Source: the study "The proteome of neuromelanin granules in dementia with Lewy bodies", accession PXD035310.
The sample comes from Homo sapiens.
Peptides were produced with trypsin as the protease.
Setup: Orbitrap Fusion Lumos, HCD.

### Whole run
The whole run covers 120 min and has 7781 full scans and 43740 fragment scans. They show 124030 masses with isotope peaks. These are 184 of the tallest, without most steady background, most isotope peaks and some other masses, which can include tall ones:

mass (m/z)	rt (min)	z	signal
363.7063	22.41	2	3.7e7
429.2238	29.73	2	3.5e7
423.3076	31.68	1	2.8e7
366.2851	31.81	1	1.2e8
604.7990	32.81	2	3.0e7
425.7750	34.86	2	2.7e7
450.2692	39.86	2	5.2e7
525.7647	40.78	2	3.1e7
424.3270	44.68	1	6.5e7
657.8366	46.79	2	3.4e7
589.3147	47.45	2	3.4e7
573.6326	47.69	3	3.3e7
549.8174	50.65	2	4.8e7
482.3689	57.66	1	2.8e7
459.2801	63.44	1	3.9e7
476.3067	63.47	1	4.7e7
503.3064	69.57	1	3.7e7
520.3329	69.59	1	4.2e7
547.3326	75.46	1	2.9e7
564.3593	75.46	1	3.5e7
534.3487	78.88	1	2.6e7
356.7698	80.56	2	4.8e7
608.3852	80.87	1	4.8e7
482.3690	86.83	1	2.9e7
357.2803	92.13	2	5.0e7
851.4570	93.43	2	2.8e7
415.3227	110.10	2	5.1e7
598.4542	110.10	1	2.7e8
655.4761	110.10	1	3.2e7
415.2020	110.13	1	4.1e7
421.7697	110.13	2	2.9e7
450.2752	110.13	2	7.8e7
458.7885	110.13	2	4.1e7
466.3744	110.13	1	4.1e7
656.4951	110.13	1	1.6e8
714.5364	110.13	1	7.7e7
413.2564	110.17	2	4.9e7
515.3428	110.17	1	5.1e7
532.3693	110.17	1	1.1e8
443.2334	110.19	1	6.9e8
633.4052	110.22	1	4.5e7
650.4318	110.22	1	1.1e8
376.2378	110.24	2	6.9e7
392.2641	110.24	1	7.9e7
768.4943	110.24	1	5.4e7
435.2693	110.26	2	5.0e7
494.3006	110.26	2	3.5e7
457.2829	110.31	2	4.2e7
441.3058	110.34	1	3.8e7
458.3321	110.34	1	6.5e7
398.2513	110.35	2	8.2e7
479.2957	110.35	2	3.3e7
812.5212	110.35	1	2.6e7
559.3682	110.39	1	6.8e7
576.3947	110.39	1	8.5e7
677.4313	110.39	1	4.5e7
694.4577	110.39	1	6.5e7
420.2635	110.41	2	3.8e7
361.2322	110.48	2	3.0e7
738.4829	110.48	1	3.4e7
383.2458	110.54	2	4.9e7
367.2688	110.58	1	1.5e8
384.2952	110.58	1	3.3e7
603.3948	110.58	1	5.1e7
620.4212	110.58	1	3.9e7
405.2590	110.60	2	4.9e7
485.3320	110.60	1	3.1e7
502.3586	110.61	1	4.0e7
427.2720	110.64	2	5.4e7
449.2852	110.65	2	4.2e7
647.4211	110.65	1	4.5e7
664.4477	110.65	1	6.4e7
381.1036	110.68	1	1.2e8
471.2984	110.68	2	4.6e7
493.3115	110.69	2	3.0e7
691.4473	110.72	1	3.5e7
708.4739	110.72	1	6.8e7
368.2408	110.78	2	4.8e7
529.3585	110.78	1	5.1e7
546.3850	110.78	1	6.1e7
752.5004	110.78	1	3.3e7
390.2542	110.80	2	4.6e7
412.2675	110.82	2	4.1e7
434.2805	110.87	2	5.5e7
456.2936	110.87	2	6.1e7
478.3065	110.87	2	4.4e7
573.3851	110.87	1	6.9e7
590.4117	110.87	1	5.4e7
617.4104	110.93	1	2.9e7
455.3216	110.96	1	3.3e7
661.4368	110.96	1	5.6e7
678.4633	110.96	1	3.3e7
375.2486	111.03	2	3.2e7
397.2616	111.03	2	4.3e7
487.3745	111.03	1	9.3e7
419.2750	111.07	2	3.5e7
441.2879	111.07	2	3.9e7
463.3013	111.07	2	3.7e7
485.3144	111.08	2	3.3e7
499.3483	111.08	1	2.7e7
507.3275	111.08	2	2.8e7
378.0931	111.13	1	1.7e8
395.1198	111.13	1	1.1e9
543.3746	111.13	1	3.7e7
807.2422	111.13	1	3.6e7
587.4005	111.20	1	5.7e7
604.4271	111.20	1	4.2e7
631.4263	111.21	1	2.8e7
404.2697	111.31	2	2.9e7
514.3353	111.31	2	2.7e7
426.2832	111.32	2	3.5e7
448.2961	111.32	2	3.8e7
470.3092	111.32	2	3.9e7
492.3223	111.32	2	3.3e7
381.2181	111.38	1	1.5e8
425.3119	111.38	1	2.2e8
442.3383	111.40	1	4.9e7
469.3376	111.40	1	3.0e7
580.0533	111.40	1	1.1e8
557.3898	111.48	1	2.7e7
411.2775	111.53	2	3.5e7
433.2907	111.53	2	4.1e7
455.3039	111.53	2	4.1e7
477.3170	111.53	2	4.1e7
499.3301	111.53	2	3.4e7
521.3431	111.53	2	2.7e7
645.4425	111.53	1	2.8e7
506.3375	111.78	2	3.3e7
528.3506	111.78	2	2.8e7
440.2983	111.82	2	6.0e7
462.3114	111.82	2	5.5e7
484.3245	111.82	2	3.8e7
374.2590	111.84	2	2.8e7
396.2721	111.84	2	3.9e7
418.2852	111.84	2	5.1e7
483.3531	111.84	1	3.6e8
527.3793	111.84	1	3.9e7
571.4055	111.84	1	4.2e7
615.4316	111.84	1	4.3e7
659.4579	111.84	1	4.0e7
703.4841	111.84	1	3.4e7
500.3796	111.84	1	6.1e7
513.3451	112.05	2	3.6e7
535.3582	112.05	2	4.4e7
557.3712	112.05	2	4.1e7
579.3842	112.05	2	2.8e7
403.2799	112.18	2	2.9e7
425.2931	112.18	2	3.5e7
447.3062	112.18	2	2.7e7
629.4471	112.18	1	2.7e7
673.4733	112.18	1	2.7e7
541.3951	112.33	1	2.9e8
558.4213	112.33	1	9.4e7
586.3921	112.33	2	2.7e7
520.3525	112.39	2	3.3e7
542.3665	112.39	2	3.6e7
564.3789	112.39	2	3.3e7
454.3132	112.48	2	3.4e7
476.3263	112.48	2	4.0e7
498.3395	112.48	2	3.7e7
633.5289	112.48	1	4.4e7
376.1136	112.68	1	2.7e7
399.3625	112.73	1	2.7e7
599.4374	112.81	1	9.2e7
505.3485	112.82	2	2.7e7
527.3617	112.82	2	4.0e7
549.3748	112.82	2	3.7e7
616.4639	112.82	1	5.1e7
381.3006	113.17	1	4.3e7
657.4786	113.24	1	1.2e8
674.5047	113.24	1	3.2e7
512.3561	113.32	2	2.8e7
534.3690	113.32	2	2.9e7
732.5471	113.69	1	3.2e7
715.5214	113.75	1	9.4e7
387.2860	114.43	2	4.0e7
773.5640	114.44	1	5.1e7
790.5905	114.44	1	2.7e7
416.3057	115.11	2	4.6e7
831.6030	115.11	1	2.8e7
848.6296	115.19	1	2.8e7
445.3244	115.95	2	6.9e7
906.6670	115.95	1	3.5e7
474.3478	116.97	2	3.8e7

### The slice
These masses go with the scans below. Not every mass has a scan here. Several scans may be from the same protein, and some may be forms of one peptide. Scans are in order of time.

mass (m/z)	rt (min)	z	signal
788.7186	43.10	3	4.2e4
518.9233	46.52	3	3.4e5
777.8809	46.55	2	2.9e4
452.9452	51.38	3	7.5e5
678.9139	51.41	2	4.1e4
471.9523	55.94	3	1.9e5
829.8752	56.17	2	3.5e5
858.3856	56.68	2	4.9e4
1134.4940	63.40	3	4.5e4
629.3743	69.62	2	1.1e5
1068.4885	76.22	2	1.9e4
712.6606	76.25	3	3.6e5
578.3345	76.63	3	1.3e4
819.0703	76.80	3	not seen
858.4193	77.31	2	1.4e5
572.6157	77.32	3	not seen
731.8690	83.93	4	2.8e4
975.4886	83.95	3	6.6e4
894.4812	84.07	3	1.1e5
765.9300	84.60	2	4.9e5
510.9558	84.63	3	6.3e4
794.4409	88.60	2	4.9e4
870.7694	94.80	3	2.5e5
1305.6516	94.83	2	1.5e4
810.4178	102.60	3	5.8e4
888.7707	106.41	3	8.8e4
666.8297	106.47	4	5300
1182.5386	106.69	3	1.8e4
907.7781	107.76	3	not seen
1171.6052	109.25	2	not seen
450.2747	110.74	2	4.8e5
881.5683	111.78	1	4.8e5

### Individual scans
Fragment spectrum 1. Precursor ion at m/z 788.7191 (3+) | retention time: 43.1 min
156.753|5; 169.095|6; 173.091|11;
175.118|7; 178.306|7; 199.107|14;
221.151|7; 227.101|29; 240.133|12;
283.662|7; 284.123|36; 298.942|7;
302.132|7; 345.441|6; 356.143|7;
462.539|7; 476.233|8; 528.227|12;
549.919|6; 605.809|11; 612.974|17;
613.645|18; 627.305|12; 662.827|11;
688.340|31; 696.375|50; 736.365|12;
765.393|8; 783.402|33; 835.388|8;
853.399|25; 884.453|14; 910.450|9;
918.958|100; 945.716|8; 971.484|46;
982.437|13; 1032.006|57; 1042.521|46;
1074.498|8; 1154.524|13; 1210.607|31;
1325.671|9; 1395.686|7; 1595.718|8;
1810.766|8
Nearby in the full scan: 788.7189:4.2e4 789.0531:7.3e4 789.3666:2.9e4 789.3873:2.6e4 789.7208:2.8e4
Peak identities:
169.095,internal PA
173.091,b2
175.118,y1
199.107,internal EP-CO
227.101,internal EP
240.133,internal PAA
284.123,b3-H2O
302.132,b3
356.143,internal EPE
528.227,b5
605.809,y12++
662.827,y13++
688.340,y21+++
696.375,y6
765.393,y7-H2O
783.402,y7
884.453,y8
910.450,y19-NH3++
918.958,y19++
971.484,y9
1032.006,y21++
1042.521,y10
1154.524,b12
1210.607,y12
1395.686,y14
Assignment: ATEPEPSGSIANPAASTSPSLSHR
How sure: 0.99
Source protein: Microtubule-associated protein 1B (MAP1B, P46821)

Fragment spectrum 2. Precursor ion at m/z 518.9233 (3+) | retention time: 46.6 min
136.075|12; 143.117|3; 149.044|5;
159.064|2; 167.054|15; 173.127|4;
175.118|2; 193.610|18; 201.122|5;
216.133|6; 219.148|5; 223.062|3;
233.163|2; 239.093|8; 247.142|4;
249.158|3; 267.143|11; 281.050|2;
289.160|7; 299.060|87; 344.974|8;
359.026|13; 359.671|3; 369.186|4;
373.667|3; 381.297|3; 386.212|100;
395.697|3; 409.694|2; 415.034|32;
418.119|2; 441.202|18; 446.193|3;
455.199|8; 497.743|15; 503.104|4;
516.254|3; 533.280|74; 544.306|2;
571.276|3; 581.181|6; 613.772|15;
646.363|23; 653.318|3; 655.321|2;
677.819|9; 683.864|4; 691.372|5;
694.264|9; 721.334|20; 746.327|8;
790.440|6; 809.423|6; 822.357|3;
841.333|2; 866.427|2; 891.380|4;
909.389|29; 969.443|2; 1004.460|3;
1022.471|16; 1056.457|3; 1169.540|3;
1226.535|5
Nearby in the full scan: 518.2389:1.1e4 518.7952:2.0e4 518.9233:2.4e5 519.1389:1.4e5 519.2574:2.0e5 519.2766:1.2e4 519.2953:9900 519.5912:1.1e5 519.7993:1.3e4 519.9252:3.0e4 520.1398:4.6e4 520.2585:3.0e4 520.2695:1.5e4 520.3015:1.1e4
Peak identities:
136.075,imm. Y
173.127,a2
175.118,y1
193.610,y4++
201.122,b2
216.133,internal SK
267.143,y5++
289.160,y3
369.186,y4-NH3
373.667,b6++
386.212,y4
418.119,internal PC(+57.02)C(+57.02)
446.193,b7-H2O++
455.199,b7++
516.254,y5-NH3
533.280,y5
581.181,internal PC(+57.02)C(+57.02)Y
613.772,y10++
646.363,y6
677.819,y11++
694.264,internal PC(+57.02)C(+57.02)YI
721.334,y12++
746.327,b6
809.423,y7
841.333,internal PC(+57.02)C(+57.02)YIF
891.380,b7-H2O
909.389,b7
1004.460,b8-H2O
1022.471,b8
1169.540,b9
1226.535,y10
Assignment: LSKPC(+57.02)C(+57.02)YIFPGGR
How sure: 0.99
Source protein: Microtubule-associated protein 1B (MAP1B, P46821) (or a close relative)

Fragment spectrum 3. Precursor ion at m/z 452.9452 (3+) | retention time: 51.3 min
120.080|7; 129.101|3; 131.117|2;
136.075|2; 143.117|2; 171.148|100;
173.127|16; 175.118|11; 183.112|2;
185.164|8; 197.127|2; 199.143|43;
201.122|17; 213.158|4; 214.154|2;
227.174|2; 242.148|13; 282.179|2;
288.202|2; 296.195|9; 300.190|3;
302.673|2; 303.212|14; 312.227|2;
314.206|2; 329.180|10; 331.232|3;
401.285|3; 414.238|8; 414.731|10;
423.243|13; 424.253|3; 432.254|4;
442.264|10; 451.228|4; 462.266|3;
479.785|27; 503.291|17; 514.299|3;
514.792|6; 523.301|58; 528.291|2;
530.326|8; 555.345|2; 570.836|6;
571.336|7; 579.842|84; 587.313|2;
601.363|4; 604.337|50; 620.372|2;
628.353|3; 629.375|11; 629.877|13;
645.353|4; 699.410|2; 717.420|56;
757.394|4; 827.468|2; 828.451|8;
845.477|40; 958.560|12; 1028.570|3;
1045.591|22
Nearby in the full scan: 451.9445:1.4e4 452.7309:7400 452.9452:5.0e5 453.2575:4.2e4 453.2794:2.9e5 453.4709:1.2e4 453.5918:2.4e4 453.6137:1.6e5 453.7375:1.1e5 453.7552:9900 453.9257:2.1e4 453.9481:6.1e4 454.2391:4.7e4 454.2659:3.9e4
Peak identities:
171.148,a2
173.127,internal IS-CO
175.118,y1
183.112,internal IS-H2O
185.164,internal VI-CO
199.143,b2
201.122,internal IS
213.158,internal VI
214.154,internal LQ-CO
242.148,internal LQ
282.179,internal VIS-H2O
296.195,internal ISL-H2O
300.190,internal VIS
302.673,y5++
303.212,y2
312.227,b3
314.206,internal ISL
329.180,internal SLQ
414.731,y7-NH3++
423.243,y7++
432.254,y3
442.264,internal ISLQ
479.785,y8++
503.291,y4
514.299,y9-H2O++
514.792,y9-NH3++
523.301,y9++
570.836,y10-H2O++
571.336,y10-H2O++ isotope
579.842,y10++
587.313,y5-NH3
604.337,y5
620.372,y11-H2O++
629.375,y11++
629.877,y11++ isotope
699.410,y6-H2O
717.420,y6
827.468,y7-H2O
828.451,y7-NH3
845.477,y7
958.560,y8
1028.570,y9-NH3
1045.591,y9
Assignment: VVISLQLTAEKR
How sure: 0.99
Source protein: Peroxiredoxin-6 (PRDX6, P30041)

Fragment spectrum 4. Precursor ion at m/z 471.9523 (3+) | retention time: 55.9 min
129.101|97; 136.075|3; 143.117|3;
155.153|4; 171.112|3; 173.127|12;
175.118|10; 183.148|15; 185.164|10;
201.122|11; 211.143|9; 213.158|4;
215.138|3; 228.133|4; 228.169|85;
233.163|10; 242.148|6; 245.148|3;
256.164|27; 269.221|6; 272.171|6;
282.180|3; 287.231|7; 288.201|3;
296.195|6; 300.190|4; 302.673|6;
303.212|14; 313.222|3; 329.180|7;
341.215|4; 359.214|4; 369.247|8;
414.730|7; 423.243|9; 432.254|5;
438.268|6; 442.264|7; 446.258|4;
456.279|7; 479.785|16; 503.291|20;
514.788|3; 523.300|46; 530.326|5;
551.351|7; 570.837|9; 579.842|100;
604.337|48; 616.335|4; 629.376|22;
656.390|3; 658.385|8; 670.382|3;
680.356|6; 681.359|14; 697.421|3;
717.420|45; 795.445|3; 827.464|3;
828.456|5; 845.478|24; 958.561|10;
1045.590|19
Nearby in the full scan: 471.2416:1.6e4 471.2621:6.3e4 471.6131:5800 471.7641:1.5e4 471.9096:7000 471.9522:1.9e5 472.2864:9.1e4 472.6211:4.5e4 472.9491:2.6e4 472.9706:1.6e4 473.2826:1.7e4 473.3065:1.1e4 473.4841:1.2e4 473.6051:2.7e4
Against scan 3, this peptide measures about 57.02 Da heavier. Recurring here: that scan's y7, y7++, y8, y8++, y9, y9++, y10++ and y11++. Moved by the same mass: scan 3's b2 to 256.164, b3 to 369.247.
Peak identities:
129.101,a1
173.127,internal IS-CO
175.118,y1
185.164,internal VI-CO
201.122,internal IS
213.158,internal VI
215.138,internal LT
228.169,a2
242.148,internal LQ
256.164,b2
282.180,internal VIS-H2O
300.190,internal VIS
302.673,y5++
303.212,y2
329.180,internal SLQ
359.214,y6++
369.247,b3
414.730,y7-NH3++
423.243,y7++
432.254,y3
438.268,b4-H2O
442.264,internal ISLQ
456.279,b4
479.785,y8++
503.291,y4
514.788,y9-NH3++
523.300,y9++
551.351,b5-H2O
570.837,y10-H2O++
579.842,y10++
604.337,y5
629.376,y11++
697.421,b6
717.420,y6
827.464,y7-H2O
828.456,y7-NH3
845.478,y7
958.561,y8
1045.590,y9
Assignment: (+57.02)-VVISLQLTAEKR
How sure: 0.85
Source protein: Peroxiredoxin-6 (PRDX6, P30041)

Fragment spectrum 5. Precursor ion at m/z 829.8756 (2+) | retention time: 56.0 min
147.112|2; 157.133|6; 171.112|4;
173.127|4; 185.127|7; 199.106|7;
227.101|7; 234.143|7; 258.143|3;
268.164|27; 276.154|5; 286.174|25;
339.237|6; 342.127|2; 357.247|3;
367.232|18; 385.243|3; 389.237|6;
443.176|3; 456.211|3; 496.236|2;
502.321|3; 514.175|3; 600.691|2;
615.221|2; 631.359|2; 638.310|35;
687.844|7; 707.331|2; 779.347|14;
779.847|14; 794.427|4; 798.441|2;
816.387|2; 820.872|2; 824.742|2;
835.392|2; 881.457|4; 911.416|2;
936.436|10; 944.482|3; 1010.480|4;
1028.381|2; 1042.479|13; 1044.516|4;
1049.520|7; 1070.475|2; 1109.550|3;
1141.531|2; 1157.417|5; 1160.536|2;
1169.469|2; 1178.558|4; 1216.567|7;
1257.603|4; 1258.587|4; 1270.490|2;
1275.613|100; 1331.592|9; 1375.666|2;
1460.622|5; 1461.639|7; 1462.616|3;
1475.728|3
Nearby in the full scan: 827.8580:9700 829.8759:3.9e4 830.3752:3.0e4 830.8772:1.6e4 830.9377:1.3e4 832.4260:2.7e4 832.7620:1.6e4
Peak identities:
147.112,y1
171.112,a2
199.106,b2
258.143,y2-H2O
276.154,y2
342.127,internal PED
389.237,y3
443.176,b4
502.321,y4
514.175,internal PEDGD
615.221,b6
631.359,y5
779.347,y13++
779.847,y13++ isotope
794.427,y6
820.872,precursor-H2O++
881.457,y7
1028.381,b9
1044.516,y8
1141.531,y9-H2O
1157.417,b10
1216.567,y10
1270.490,b11
1331.592,y11
1460.622,y12
Assignment: TPEDGDYSYEIIEK
How sure: 0.99
Source protein: Microtubule-associated protein 1B (MAP1B, P46821)

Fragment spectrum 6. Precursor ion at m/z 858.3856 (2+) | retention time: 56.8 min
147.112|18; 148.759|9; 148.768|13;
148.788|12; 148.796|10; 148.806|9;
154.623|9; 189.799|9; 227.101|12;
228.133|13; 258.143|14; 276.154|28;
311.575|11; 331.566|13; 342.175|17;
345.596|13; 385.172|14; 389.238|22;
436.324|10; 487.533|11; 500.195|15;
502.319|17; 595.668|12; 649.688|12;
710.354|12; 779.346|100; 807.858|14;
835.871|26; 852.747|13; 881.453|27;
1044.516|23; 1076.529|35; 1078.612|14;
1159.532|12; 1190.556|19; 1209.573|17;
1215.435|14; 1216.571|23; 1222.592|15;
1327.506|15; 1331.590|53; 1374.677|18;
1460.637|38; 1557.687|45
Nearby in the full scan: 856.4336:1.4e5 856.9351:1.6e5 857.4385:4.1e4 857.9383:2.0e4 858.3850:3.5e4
Relative to scan 5, the neutral mass is about 57.02 Da heavier. Recurring here: that scan's y3, y4, y7, y8, y10, y11, y12 and y13++. Moved by the same mass: scan 5's b4 to 500.195, b11 to 1327.506.
Peak identities:
147.112,y1
227.101,internal PE
228.133,a2
258.143,y2-H2O
276.154,y2
385.172,b3
389.238,y3
500.195,b4
502.319,y4
779.346,y13++
881.453,y7
1044.516,y8
1159.532,y9
1216.571,y10
1327.506,b11
1331.590,y11
1460.637,y12
1557.687,y13
Assignment: (+57.02)-TPEDGDYSYEIIEK
How sure: 0.85
Source protein: Microtubule-associated protein 1B (MAP1B, P46821)

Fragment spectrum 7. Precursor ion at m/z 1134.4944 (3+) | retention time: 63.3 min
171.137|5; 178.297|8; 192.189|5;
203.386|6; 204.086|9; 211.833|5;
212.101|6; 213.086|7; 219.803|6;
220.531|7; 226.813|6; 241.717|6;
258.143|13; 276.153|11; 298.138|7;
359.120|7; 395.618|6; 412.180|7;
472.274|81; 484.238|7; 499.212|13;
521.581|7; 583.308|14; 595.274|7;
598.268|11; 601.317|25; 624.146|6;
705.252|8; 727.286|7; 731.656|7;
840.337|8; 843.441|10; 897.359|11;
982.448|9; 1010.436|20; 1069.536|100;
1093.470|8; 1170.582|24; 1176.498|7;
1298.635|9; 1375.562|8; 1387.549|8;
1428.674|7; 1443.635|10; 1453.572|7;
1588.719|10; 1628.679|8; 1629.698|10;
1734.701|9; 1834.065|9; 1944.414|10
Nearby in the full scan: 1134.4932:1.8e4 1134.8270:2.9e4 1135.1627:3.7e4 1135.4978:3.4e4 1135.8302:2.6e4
Peak identities:
212.101,b2
213.086,internal PD
258.143,y2-H2O
276.153,y2
298.138,internal PAE
412.180,b4
472.274,y4
499.212,b5
583.308,y5-H2O
598.268,internal PEELE
601.317,y5
840.337,b8
843.441,y7
897.359,b9
982.448,a10
1010.436,b10
1069.536,y9
1093.470,b11-H2O
1170.582,y10
1298.635,y11
1628.679,b16
Assignment: (+57.02)-GPAESPDEGITTTEGEGEC(+57.02)EQTPEELEPVEK
How sure: 0.40
Source protein: Microtubule-associated protein 1B (MAP1B, P46821), if the peptide is right

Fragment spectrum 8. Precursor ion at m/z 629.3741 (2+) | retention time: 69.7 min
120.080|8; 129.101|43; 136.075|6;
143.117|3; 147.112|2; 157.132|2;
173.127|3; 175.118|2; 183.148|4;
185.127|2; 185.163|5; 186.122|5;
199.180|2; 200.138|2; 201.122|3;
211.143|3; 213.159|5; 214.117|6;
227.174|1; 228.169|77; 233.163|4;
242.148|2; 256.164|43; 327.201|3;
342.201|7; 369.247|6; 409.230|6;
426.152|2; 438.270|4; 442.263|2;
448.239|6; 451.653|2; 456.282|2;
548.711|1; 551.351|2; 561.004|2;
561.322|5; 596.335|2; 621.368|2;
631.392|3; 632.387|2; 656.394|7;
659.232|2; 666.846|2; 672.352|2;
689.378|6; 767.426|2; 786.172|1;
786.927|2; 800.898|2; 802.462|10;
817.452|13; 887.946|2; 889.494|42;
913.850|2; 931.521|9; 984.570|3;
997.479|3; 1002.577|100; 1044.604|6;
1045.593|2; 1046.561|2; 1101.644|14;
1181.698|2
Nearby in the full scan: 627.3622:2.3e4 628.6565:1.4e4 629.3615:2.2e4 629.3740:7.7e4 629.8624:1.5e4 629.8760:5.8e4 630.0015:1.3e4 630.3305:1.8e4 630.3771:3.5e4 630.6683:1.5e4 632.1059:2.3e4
Relative to scan 4, this peptide measures about 156.10 Da lighter. Shared peaks include scan 4's b2, b3 and b4. Moved by the same mass: that scan's y2 to 147.112 (y1 here), y5 to 448.239 (y4 here), y6 to 561.322 (y5 here), y7 to 689.378 (y6 here), y8 to 802.462 (y7 here).
Peak identities:
129.101,a1
147.112,y1
173.127,internal IS-CO
185.163,internal VI-CO
201.122,internal IS
213.159,internal VI
228.169,a2
242.148,internal LQ
256.164,b2
369.247,b3
438.270,b4-H2O
442.263,internal ISLQ
448.239,y4
456.282,b4
551.351,b5-H2O
561.322,y5
672.352,y6-NH3
689.378,y6
802.462,y7
889.494,y8
984.570,y9-H2O
1002.577,y9
1101.644,y10
Assignment: (+57.02)-VVISLQLTAEK
How sure: 0.80
Source protein: Peroxiredoxin-6 (PRDX6, P30041), if the peptide is right

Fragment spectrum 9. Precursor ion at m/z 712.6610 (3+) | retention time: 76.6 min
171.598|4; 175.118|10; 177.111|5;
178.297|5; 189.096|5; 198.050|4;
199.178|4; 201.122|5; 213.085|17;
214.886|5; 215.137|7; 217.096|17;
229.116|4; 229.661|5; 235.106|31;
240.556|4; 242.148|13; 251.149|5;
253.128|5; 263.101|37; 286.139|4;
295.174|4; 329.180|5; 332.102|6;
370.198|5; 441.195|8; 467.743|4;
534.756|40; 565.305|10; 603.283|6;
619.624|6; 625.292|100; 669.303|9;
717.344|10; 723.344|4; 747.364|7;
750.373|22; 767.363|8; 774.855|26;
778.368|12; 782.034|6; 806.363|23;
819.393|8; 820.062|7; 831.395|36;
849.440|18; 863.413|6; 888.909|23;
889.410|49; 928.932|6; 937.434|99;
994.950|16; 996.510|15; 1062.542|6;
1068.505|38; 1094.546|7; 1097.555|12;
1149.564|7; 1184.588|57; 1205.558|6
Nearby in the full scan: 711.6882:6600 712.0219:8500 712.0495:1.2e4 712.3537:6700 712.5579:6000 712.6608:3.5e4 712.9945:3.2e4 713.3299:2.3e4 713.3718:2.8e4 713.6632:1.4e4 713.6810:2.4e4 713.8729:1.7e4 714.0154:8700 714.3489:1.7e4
Peak identities:
175.118,y1
201.122,internal DL-CO
213.085,internal DP
229.116,internal DL
235.106,a2
263.101,b2
441.195,internal DPDL
534.756,y9++
565.305,y4
603.283,y10++
625.292,y16+++
669.303,internal PDLDLD
717.344,y12++
767.363,y6
774.855,y13++
831.395,y14++
888.909,y15++
889.410,y15++ isotope
937.434,y16++
994.950,y17++
1068.505,y9
1205.558,y10
Assignment: FDPDLDLDHPGFSDQVYR
How sure: 0.99
Source protein: Tyrosine 3-monooxygenase (TH, P07101)

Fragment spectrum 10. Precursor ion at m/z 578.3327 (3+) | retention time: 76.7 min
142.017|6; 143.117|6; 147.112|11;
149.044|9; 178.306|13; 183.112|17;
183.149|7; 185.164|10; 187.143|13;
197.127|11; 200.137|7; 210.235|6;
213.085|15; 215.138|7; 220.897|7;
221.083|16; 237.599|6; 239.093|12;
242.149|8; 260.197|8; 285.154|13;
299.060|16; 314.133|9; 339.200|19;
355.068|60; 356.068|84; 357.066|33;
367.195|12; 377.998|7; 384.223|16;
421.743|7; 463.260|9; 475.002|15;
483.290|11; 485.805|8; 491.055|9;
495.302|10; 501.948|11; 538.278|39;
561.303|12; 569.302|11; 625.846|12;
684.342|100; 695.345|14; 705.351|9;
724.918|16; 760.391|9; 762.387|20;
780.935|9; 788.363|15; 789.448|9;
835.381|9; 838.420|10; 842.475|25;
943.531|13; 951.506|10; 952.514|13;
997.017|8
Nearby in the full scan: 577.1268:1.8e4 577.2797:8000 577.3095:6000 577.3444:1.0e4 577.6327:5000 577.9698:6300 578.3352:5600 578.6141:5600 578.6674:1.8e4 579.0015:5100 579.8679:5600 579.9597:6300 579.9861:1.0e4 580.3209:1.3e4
Peak identities:
147.112,y1
285.154,b2
367.195,b3-NH3
384.223,b3
483.290,b4
625.846,y11++
724.918,y13++
838.420,y7
951.506,y8
Assignment: (+57.02)-VQVVVTVLDYDKIGK
How sure: 0.25
Next best: (+57.02)-VQVVVTVLDYDKLGK [0.10]
Source protein: Synaptotagmin-1 (SYT1, P21579) (or a close relative), if the peptide is right

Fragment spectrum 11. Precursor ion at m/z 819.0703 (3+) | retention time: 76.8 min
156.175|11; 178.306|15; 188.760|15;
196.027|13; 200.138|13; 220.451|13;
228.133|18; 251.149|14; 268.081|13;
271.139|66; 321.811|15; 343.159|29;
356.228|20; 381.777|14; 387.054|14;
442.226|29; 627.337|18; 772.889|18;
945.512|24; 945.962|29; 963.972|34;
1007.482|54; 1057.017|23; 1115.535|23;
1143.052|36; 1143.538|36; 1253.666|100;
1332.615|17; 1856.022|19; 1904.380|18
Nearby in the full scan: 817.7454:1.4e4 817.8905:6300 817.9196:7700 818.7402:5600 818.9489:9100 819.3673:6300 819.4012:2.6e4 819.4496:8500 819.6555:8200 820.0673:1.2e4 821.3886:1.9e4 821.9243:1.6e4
Peak identities:
200.138,a2
228.133,b2
343.159,b3
442.226,b4
963.972,y17++
1007.482,y18++
1057.017,y19++
1143.052,y21++
Assignment: (+57.02)-LGDVSPTQIDVSQFGSFKEDTK
How sure: 0.35
Source protein: Microtubule-associated protein 1B (MAP1B, P46821), if the peptide is right

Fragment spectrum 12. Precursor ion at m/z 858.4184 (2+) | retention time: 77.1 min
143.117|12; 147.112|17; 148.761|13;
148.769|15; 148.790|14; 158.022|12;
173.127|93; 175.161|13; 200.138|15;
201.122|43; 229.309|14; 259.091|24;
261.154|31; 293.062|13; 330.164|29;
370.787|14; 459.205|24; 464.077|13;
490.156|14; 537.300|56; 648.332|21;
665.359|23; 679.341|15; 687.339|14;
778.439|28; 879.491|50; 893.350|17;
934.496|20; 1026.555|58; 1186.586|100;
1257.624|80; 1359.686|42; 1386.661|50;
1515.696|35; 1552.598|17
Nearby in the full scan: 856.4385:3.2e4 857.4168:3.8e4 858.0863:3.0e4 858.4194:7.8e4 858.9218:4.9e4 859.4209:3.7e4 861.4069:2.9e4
Peak identities:
147.112,y1
173.127,a2
201.122,b2
259.091,internal EE
261.154,y2
330.164,b3
459.205,b4
490.156,internal EEAC(+57.02)
537.300,y4
648.332,y5-NH3
665.359,y5
778.439,y6
879.491,y7
1026.555,y8
1186.586,y9
1257.624,y10
1386.661,y11
1515.696,y12
Assignment: SIEEAC(+57.02)FTLQYLNK
How sure: 0.99
Source protein: Microtubule-associated protein 1B (MAP1B, P46821)

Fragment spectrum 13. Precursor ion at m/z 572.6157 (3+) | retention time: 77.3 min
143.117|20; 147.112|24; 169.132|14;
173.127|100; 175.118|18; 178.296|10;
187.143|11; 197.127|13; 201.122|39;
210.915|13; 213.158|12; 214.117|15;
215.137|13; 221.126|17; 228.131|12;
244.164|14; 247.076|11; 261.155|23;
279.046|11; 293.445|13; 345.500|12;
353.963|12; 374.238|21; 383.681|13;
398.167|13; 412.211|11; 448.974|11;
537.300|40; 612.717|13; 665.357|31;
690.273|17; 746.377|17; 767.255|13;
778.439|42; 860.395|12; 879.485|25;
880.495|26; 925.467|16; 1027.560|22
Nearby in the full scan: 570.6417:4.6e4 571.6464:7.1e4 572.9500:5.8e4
The same neutral mass as scan 12, in a different charge state and at about the same time. Shared peaks include scan 12's b2, y1, y2, y4, y5, y6 and y7.
Peak identities:
147.112,y1
173.127,a2
187.143,internal TL-CO
197.127,internal TL-H2O
201.122,b2
215.137,internal TL
228.131,internal LN
261.155,y2
374.238,y3
537.300,y4
665.357,y5
690.273,b6
778.439,y6
879.485,y7
880.495,y7 isotope
Assignment: SIEEAC(+57.02)FTLQYLNK
How sure: 0.99
Source protein: Microtubule-associated protein 1B (MAP1B, P46821)

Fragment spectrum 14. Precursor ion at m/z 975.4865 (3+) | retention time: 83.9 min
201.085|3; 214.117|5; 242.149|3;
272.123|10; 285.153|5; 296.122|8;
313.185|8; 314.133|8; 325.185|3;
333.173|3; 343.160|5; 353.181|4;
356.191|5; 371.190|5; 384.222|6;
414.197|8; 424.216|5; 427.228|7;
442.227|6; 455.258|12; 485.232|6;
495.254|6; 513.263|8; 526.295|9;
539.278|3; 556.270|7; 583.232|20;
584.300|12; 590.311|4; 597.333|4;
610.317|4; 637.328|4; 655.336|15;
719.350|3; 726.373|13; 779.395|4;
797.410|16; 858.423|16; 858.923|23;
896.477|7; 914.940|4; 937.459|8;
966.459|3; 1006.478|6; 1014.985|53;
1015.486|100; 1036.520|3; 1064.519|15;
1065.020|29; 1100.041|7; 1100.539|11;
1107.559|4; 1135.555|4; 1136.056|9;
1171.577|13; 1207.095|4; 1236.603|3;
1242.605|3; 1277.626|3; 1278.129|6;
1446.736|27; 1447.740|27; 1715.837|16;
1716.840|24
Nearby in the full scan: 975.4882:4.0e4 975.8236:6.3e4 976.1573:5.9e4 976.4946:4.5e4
Peak identities:
201.085,b2
214.117,internal AAA
242.149,internal AAV
272.123,b3
285.153,internal AAAA
296.122,internal PSE-H2O
313.185,internal AAVA
314.133,internal PSE
333.173,y3
353.181,b4-H2O
371.190,b4
424.216,b5-H2O
442.227,b5
495.254,b6-H2O
513.263,b6
583.232,internal PSEPGD
584.300,b7
590.311,y5
637.328,b8-H2O
655.336,b8
719.350,y6
726.373,b9
779.395,b10-H2O
797.410,b10
858.423,y16++
858.923,y16++ isotope
896.477,b11
937.459,y8
966.459,y18++
1006.478,y19-NH3++
1014.985,y19++
1015.486,y19++ isotope
1036.520,y9
1064.519,y20++
1065.020,y20++ isotope
1100.041,y21++
1100.539,y21++ isotope
1107.559,y10
1135.555,y22++
1136.056,y22++ isotope
1236.603,y11
1277.626,y26++
1278.129,y26++ isotope
1446.736,y13
1447.740,y13 isotope
1715.837,y16
1716.840,y16 isotope
Assignment: EAAVAAAAAAVPSEPGDPLEAVAFEEKEGK
How sure: 0.99
Source protein: Tyrosine 3-monooxygenase (TH, P07101)

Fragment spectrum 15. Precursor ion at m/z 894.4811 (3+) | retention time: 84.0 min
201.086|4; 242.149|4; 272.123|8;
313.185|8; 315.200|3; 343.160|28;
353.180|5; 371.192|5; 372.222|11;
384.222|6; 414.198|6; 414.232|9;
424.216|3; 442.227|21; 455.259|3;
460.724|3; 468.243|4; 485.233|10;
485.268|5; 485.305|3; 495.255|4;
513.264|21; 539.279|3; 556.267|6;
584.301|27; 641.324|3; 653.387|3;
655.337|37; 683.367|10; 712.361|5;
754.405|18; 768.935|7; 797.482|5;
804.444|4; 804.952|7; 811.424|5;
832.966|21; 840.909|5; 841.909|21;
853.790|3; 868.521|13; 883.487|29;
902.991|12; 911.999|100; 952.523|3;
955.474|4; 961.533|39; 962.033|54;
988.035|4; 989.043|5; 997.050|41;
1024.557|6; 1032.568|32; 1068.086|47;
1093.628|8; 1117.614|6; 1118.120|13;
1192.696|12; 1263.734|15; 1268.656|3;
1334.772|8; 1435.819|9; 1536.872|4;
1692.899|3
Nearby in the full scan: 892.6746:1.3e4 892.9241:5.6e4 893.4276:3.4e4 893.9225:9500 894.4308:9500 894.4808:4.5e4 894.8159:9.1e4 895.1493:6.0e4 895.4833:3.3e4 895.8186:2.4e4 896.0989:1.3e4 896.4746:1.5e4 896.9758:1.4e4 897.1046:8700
Peak identities: no assignments
Assignment: no peptide assigned

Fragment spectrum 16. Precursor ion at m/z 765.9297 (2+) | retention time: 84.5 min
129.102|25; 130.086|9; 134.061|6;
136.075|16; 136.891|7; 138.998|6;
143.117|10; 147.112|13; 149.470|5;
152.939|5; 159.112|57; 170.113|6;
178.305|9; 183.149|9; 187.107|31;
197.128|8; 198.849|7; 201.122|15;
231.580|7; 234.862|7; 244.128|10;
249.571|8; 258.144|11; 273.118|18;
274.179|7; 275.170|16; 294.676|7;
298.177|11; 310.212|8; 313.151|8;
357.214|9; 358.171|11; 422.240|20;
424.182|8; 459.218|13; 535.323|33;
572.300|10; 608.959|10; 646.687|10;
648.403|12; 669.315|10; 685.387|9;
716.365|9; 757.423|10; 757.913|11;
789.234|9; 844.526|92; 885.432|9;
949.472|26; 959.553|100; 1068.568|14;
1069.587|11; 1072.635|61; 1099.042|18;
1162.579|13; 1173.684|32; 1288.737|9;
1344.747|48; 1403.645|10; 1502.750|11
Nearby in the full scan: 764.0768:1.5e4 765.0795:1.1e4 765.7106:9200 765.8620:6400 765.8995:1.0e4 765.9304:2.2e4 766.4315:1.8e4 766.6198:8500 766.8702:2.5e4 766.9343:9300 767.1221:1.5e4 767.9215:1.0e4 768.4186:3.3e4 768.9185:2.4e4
Peak identities:
129.102,y1-H2O
130.086,y1-NH3
147.112,y1
159.112,a2
187.107,b2
197.128,internal PV
244.128,b3
258.144,y2-NH3
273.118,internal GNT
275.170,y2
310.212,internal PVI
358.171,b4
422.240,y3
459.218,b5
535.323,y4
572.300,b6
648.403,y5
669.315,b7-H2O
844.526,y7
959.553,y8
1072.635,y9
1173.684,y10
1344.747,y12
Assignment: SVGNTIDPVILFQK
How sure: 0.99
Source protein: Microtubule-associated protein 1B (MAP1B, P46821)

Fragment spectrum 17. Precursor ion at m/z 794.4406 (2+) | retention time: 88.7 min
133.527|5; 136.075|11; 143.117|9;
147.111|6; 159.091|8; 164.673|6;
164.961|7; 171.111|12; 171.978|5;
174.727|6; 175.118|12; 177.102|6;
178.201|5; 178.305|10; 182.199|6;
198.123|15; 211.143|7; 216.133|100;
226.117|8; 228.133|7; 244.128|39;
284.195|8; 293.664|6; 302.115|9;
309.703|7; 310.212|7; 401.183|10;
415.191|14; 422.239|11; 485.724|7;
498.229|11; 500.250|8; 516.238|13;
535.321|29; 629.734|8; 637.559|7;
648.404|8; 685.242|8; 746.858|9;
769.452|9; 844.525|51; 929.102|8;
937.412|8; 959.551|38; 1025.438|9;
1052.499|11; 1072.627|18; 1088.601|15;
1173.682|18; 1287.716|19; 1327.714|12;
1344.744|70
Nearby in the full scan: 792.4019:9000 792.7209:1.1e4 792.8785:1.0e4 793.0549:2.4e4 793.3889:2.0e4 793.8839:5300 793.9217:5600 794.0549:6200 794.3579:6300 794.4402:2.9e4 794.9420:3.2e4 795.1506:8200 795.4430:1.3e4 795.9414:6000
Compared with scan 16, this peptide measures about 57.02 Da heavier. The peaks in common include scan 16's y3, y4, y5, y7, y8, y9, y10 and y12. Moved by the same mass: scan 16's b2 to 244.128, b4 to 415.191, b5 to 516.238.
Peak identities:
147.111,y1
216.133,a2
226.117,b2-H2O
244.128,b2
310.212,internal PVI
415.191,b4
422.239,y3
498.229,b5-H2O
516.238,b5
535.321,y4
648.404,y5
844.525,y7
959.551,y8
1072.627,y9
1173.682,y10
1287.716,y11
1327.714,y12-NH3
1344.744,y12
Assignment: (+57.02)-SVGNTIDPVILFQK
How sure: 0.55
Source protein: Microtubule-associated protein 1B (MAP1B, P46821), if the peptide is right

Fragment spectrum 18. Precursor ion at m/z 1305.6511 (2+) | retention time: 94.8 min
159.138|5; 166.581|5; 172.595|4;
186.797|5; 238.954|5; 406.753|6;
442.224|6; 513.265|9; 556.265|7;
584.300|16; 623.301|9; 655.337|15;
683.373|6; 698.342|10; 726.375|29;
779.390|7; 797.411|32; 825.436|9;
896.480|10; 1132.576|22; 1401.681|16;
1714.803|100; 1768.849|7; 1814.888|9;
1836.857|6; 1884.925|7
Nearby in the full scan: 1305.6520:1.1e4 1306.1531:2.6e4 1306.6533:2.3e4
Compared with scan 14, the neutral mass is about 314.15 Da lighter. Shared peaks include scan 14's b5, b6, b7, b8, b9, b10 and b11. Moved by the same mass: that scan's y8 to 623.301 (y5 here), y13 to 1132.576 (y10 here), y16 to 1401.681 (y13 here).
Peak identities:
442.224,b5
513.265,b6
584.300,b7
623.301,y5
655.337,b8
726.375,b9
779.390,b10-H2O
797.411,b10
896.480,b11
1132.576,y10
1401.681,y13
1714.803,y16
1884.925,y18
Assignment: EAAVAAAAAAVPSEPGDPLEAVAFEEK
How sure: 0.90
Source protein: Tyrosine 3-monooxygenase (TH, P07101)

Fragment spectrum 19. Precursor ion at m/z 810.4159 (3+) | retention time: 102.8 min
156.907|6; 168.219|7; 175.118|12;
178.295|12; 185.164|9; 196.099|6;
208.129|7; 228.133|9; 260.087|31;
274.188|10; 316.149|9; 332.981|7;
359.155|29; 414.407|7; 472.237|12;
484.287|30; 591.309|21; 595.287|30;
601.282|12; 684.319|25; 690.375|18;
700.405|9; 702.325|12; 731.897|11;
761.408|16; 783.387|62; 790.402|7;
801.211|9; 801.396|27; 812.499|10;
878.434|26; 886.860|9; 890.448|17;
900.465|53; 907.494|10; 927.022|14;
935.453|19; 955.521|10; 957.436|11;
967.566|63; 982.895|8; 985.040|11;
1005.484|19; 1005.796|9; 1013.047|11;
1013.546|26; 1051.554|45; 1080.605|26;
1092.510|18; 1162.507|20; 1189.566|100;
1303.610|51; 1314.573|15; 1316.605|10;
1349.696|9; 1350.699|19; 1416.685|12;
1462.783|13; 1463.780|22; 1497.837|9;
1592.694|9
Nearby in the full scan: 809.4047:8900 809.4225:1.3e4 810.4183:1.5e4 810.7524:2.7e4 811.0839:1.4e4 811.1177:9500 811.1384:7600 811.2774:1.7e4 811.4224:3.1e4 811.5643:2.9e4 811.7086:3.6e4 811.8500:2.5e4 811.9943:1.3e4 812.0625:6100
Peak identities:
175.118,y1
228.133,internal IN
260.087,b2
274.188,y2
359.155,b3
472.237,b4
591.309,y5
595.287,y11++
601.282,b5
684.319,b6-H2O
690.375,y6
702.325,b6
761.408,y7
783.387,b7-H2O
801.396,b7
890.448,y8
900.465,b8
1005.484,y9
1013.546,b9
1092.510,y10
1189.566,y11
1303.610,y12
1416.685,y13
Assignment: (+57.02)-SDVLETVVLINPSDEAVSTEVR
How sure: 0.60
Next best: SD(+57.02)VLETVVLINPSDEAVSTEVR [0.10]
Source protein: Microtubule-associated protein 1B (MAP1B, P46821), if the peptide is right

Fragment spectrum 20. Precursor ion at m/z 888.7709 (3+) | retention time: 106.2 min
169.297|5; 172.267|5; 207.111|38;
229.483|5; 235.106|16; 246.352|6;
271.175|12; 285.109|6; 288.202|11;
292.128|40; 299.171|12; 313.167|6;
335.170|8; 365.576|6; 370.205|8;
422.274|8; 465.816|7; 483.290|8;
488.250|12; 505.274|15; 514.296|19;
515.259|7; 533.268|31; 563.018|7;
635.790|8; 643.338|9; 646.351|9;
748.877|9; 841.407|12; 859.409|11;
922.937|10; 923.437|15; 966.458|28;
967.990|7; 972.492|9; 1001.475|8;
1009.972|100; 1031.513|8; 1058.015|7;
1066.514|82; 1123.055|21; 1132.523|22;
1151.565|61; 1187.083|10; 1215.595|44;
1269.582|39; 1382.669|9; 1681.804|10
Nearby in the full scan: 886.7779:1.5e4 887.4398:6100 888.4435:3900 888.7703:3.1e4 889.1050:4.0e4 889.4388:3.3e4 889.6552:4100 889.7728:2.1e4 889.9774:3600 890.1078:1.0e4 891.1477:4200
Peak identities:
207.111,a2
235.106,b2
271.175,y2-NH3
288.202,y2
292.128,b3
299.171,internal GAGL
313.167,y5-H2O++
505.274,a6
514.296,y4
515.259,b6-H2O
533.268,b6
643.338,y5
646.351,b7
841.407,y14++
859.409,y7
922.937,y15++
923.437,y15++ isotope
966.458,y16++
972.492,y8
1009.972,y17++
1066.514,y18++
1123.055,y19++
1132.523,y9
1151.565,y20++
1187.083,y21++
1215.595,y22++
1269.582,y10
1382.669,y11
1681.804,y14
Assignment: AYGAGLLSSYGELLHC(+57.02)LSEEPEIR
How sure: 0.99
Source protein: Tyrosine 3-monooxygenase (TH, P07101)

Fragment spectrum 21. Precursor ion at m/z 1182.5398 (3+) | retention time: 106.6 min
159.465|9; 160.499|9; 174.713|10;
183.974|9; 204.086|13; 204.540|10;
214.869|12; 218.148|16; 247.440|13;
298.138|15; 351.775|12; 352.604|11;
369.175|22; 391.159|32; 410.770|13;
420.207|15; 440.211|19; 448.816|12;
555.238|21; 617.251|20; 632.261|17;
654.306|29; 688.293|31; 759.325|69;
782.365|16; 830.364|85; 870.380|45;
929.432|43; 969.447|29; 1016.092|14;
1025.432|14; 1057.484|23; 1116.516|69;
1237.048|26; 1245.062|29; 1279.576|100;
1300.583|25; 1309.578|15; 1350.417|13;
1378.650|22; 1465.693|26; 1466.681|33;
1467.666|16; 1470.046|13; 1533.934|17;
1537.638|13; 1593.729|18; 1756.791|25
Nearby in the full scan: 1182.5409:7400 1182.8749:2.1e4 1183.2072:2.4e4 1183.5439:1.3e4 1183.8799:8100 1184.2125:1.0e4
Peak identities:
218.148,y2
298.138,internal PEA
369.175,internal PEAA
391.159,b3
420.207,y4
440.211,internal PEAAA
617.251,b5
632.261,internal PYQDQ
654.306,y6
688.293,b6
759.325,b7
830.364,b8
870.380,y8
929.432,b9
969.447,y9
1057.484,b10
1116.516,y10
1245.062,y21++
1279.576,y11
1300.583,b12-NH3
1378.650,y12
1465.693,y13
1593.729,y14
1756.791,y15
Assignment: (+57.02)-AFDPEAAAVQPYQDQTYQSVYFVSESFSDAK
How sure: 0.70
Source protein: Tyrosine 3-monooxygenase (TH, P07101), if the peptide is right

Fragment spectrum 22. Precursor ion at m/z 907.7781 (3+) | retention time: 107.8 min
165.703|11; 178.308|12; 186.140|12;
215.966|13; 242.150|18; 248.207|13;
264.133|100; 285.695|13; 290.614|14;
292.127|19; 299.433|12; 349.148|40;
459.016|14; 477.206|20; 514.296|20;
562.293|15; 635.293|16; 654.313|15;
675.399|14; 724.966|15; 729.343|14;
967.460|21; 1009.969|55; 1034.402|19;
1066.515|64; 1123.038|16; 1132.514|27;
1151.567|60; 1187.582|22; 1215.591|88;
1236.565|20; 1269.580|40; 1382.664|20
Peak identities:
242.150,internal AGL
264.133,a2
292.127,b2
349.148,b3
477.206,b5
514.296,y4
635.293,y10++
1009.969,y17++
1066.515,y18++
1132.514,y9
1151.567,y20++
1215.591,y22++
1269.580,y10
1382.664,y11
Assignment: (+57.02)-AYGAGLLSSYGELLHC(+57.02)LSEEPEIR
How sure: 0.35
Source protein: Tyrosine 3-monooxygenase (TH, P07101), if the peptide is right

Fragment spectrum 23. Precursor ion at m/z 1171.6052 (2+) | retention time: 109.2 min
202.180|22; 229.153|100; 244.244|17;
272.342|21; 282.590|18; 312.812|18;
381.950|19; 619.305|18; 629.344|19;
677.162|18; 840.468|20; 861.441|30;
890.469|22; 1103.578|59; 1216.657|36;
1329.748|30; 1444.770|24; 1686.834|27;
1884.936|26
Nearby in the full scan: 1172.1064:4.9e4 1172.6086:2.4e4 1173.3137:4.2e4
Peak identities:
229.153,y2
861.441,b17++
890.469,b9
1103.578,b12
1216.657,b13
1329.748,b14
1444.770,b15
1884.936,b18
Assignment: TPHLDALAAGGVLLDNYYTQPL
How sure: 0.90
Source protein: Arylsulfatase B (ARSB, P15848)

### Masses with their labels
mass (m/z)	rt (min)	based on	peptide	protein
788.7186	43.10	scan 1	ATEPEPSGSIANPAASTSPSLSHR	MAP1B
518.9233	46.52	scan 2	LSKPC(+57.02)C(+57.02)YIFPGGR	MAP1B (or a close relative)
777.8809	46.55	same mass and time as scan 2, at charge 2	LSKPC(+57.02)C(+57.02)YIFPGGR	MAP1B (or a close relative)
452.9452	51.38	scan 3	VVISLQLTAEKR	PRDX6
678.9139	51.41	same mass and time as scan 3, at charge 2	VVISLQLTAEKR	PRDX6
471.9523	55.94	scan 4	(+57.02)-VVISLQLTAEKR	PRDX6
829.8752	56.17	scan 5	TPEDGDYSYEIIEK	MAP1B
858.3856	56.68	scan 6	(+57.02)-TPEDGDYSYEIIEK	MAP1B
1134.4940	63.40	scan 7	(+57.02)-GPAESPDEGITTTEGEGEC(+57.02)EQTPEELEPVEK (only a guess)	MAP1B, if the peptide is right
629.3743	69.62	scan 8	(+57.02)-VVISLQLTAEK (uncertain)	PRDX6, if the peptide is right
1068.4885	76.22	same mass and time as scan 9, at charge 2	FDPDLDLDHPGFSDQVYR	TH
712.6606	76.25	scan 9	FDPDLDLDHPGFSDQVYR	TH
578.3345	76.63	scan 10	(+57.02)-VQVVVTVLDYDKIGK (only a guess)	SYT1 (or a close relative), if the peptide is right
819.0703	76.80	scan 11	(+57.02)-LGDVSPTQIDVSQFGSFKEDTK (only a guess)	MAP1B, if the peptide is right
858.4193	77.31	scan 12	SIEEAC(+57.02)FTLQYLNK	MAP1B
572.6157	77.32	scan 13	SIEEAC(+57.02)FTLQYLNK	MAP1B
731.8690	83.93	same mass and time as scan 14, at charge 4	EAAVAAAAAAVPSEPGDPLEAVAFEEKEGK	TH
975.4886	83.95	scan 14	EAAVAAAAAAVPSEPGDPLEAVAFEEKEGK	TH
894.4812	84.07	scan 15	unassigned	-
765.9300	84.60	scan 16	SVGNTIDPVILFQK	MAP1B
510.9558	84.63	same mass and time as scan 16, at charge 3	SVGNTIDPVILFQK	MAP1B
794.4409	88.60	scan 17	(+57.02)-SVGNTIDPVILFQK (uncertain)	MAP1B, if the peptide is right
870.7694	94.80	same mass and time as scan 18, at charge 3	EAAVAAAAAAVPSEPGDPLEAVAFEEK	TH
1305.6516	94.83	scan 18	EAAVAAAAAAVPSEPGDPLEAVAFEEK	TH
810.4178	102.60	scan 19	(+57.02)-SDVLETVVLINPSDEAVSTEVR (uncertain)	MAP1B, if the peptide is right
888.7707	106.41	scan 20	AYGAGLLSSYGELLHC(+57.02)LSEEPEIR	TH
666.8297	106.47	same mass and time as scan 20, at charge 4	AYGAGLLSSYGELLHC(+57.02)LSEEPEIR	TH
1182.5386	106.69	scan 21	(+57.02)-AFDPEAAAVQPYQDQTYQSVYFVSESFSDAK (uncertain)	TH, if the peptide is right
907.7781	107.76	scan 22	(+57.02)-AYGAGLLSSYGELLHC(+57.02)LSEEPEIR (only a guess)	TH, if the peptide is right
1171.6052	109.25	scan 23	TPHLDALAAGGVLLDNYYTQPL	ARSB
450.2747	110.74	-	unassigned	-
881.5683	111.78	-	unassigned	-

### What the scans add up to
- Scans 1, 2, 5, 6, 12, 13 and 16: 5 peptides of Microtubule-associated protein 1B (MAP1B, P46821). These scans cover residues 8-31, 257-269, 377-390, 401-414 and 1932-1945 of its 2468 residues. 1 of the peptides could also come from a close relative. Scans 7, 11, 17 and 19 may belong here too.
- Scans 9, 14, 18 and 20: 4 peptides of Tyrosine 3-monooxygenase (TH, P07101). These scans cover residues 81-110, 214-231 and 418-441 of its 528 residues. Scans 21 and 22 may belong here too.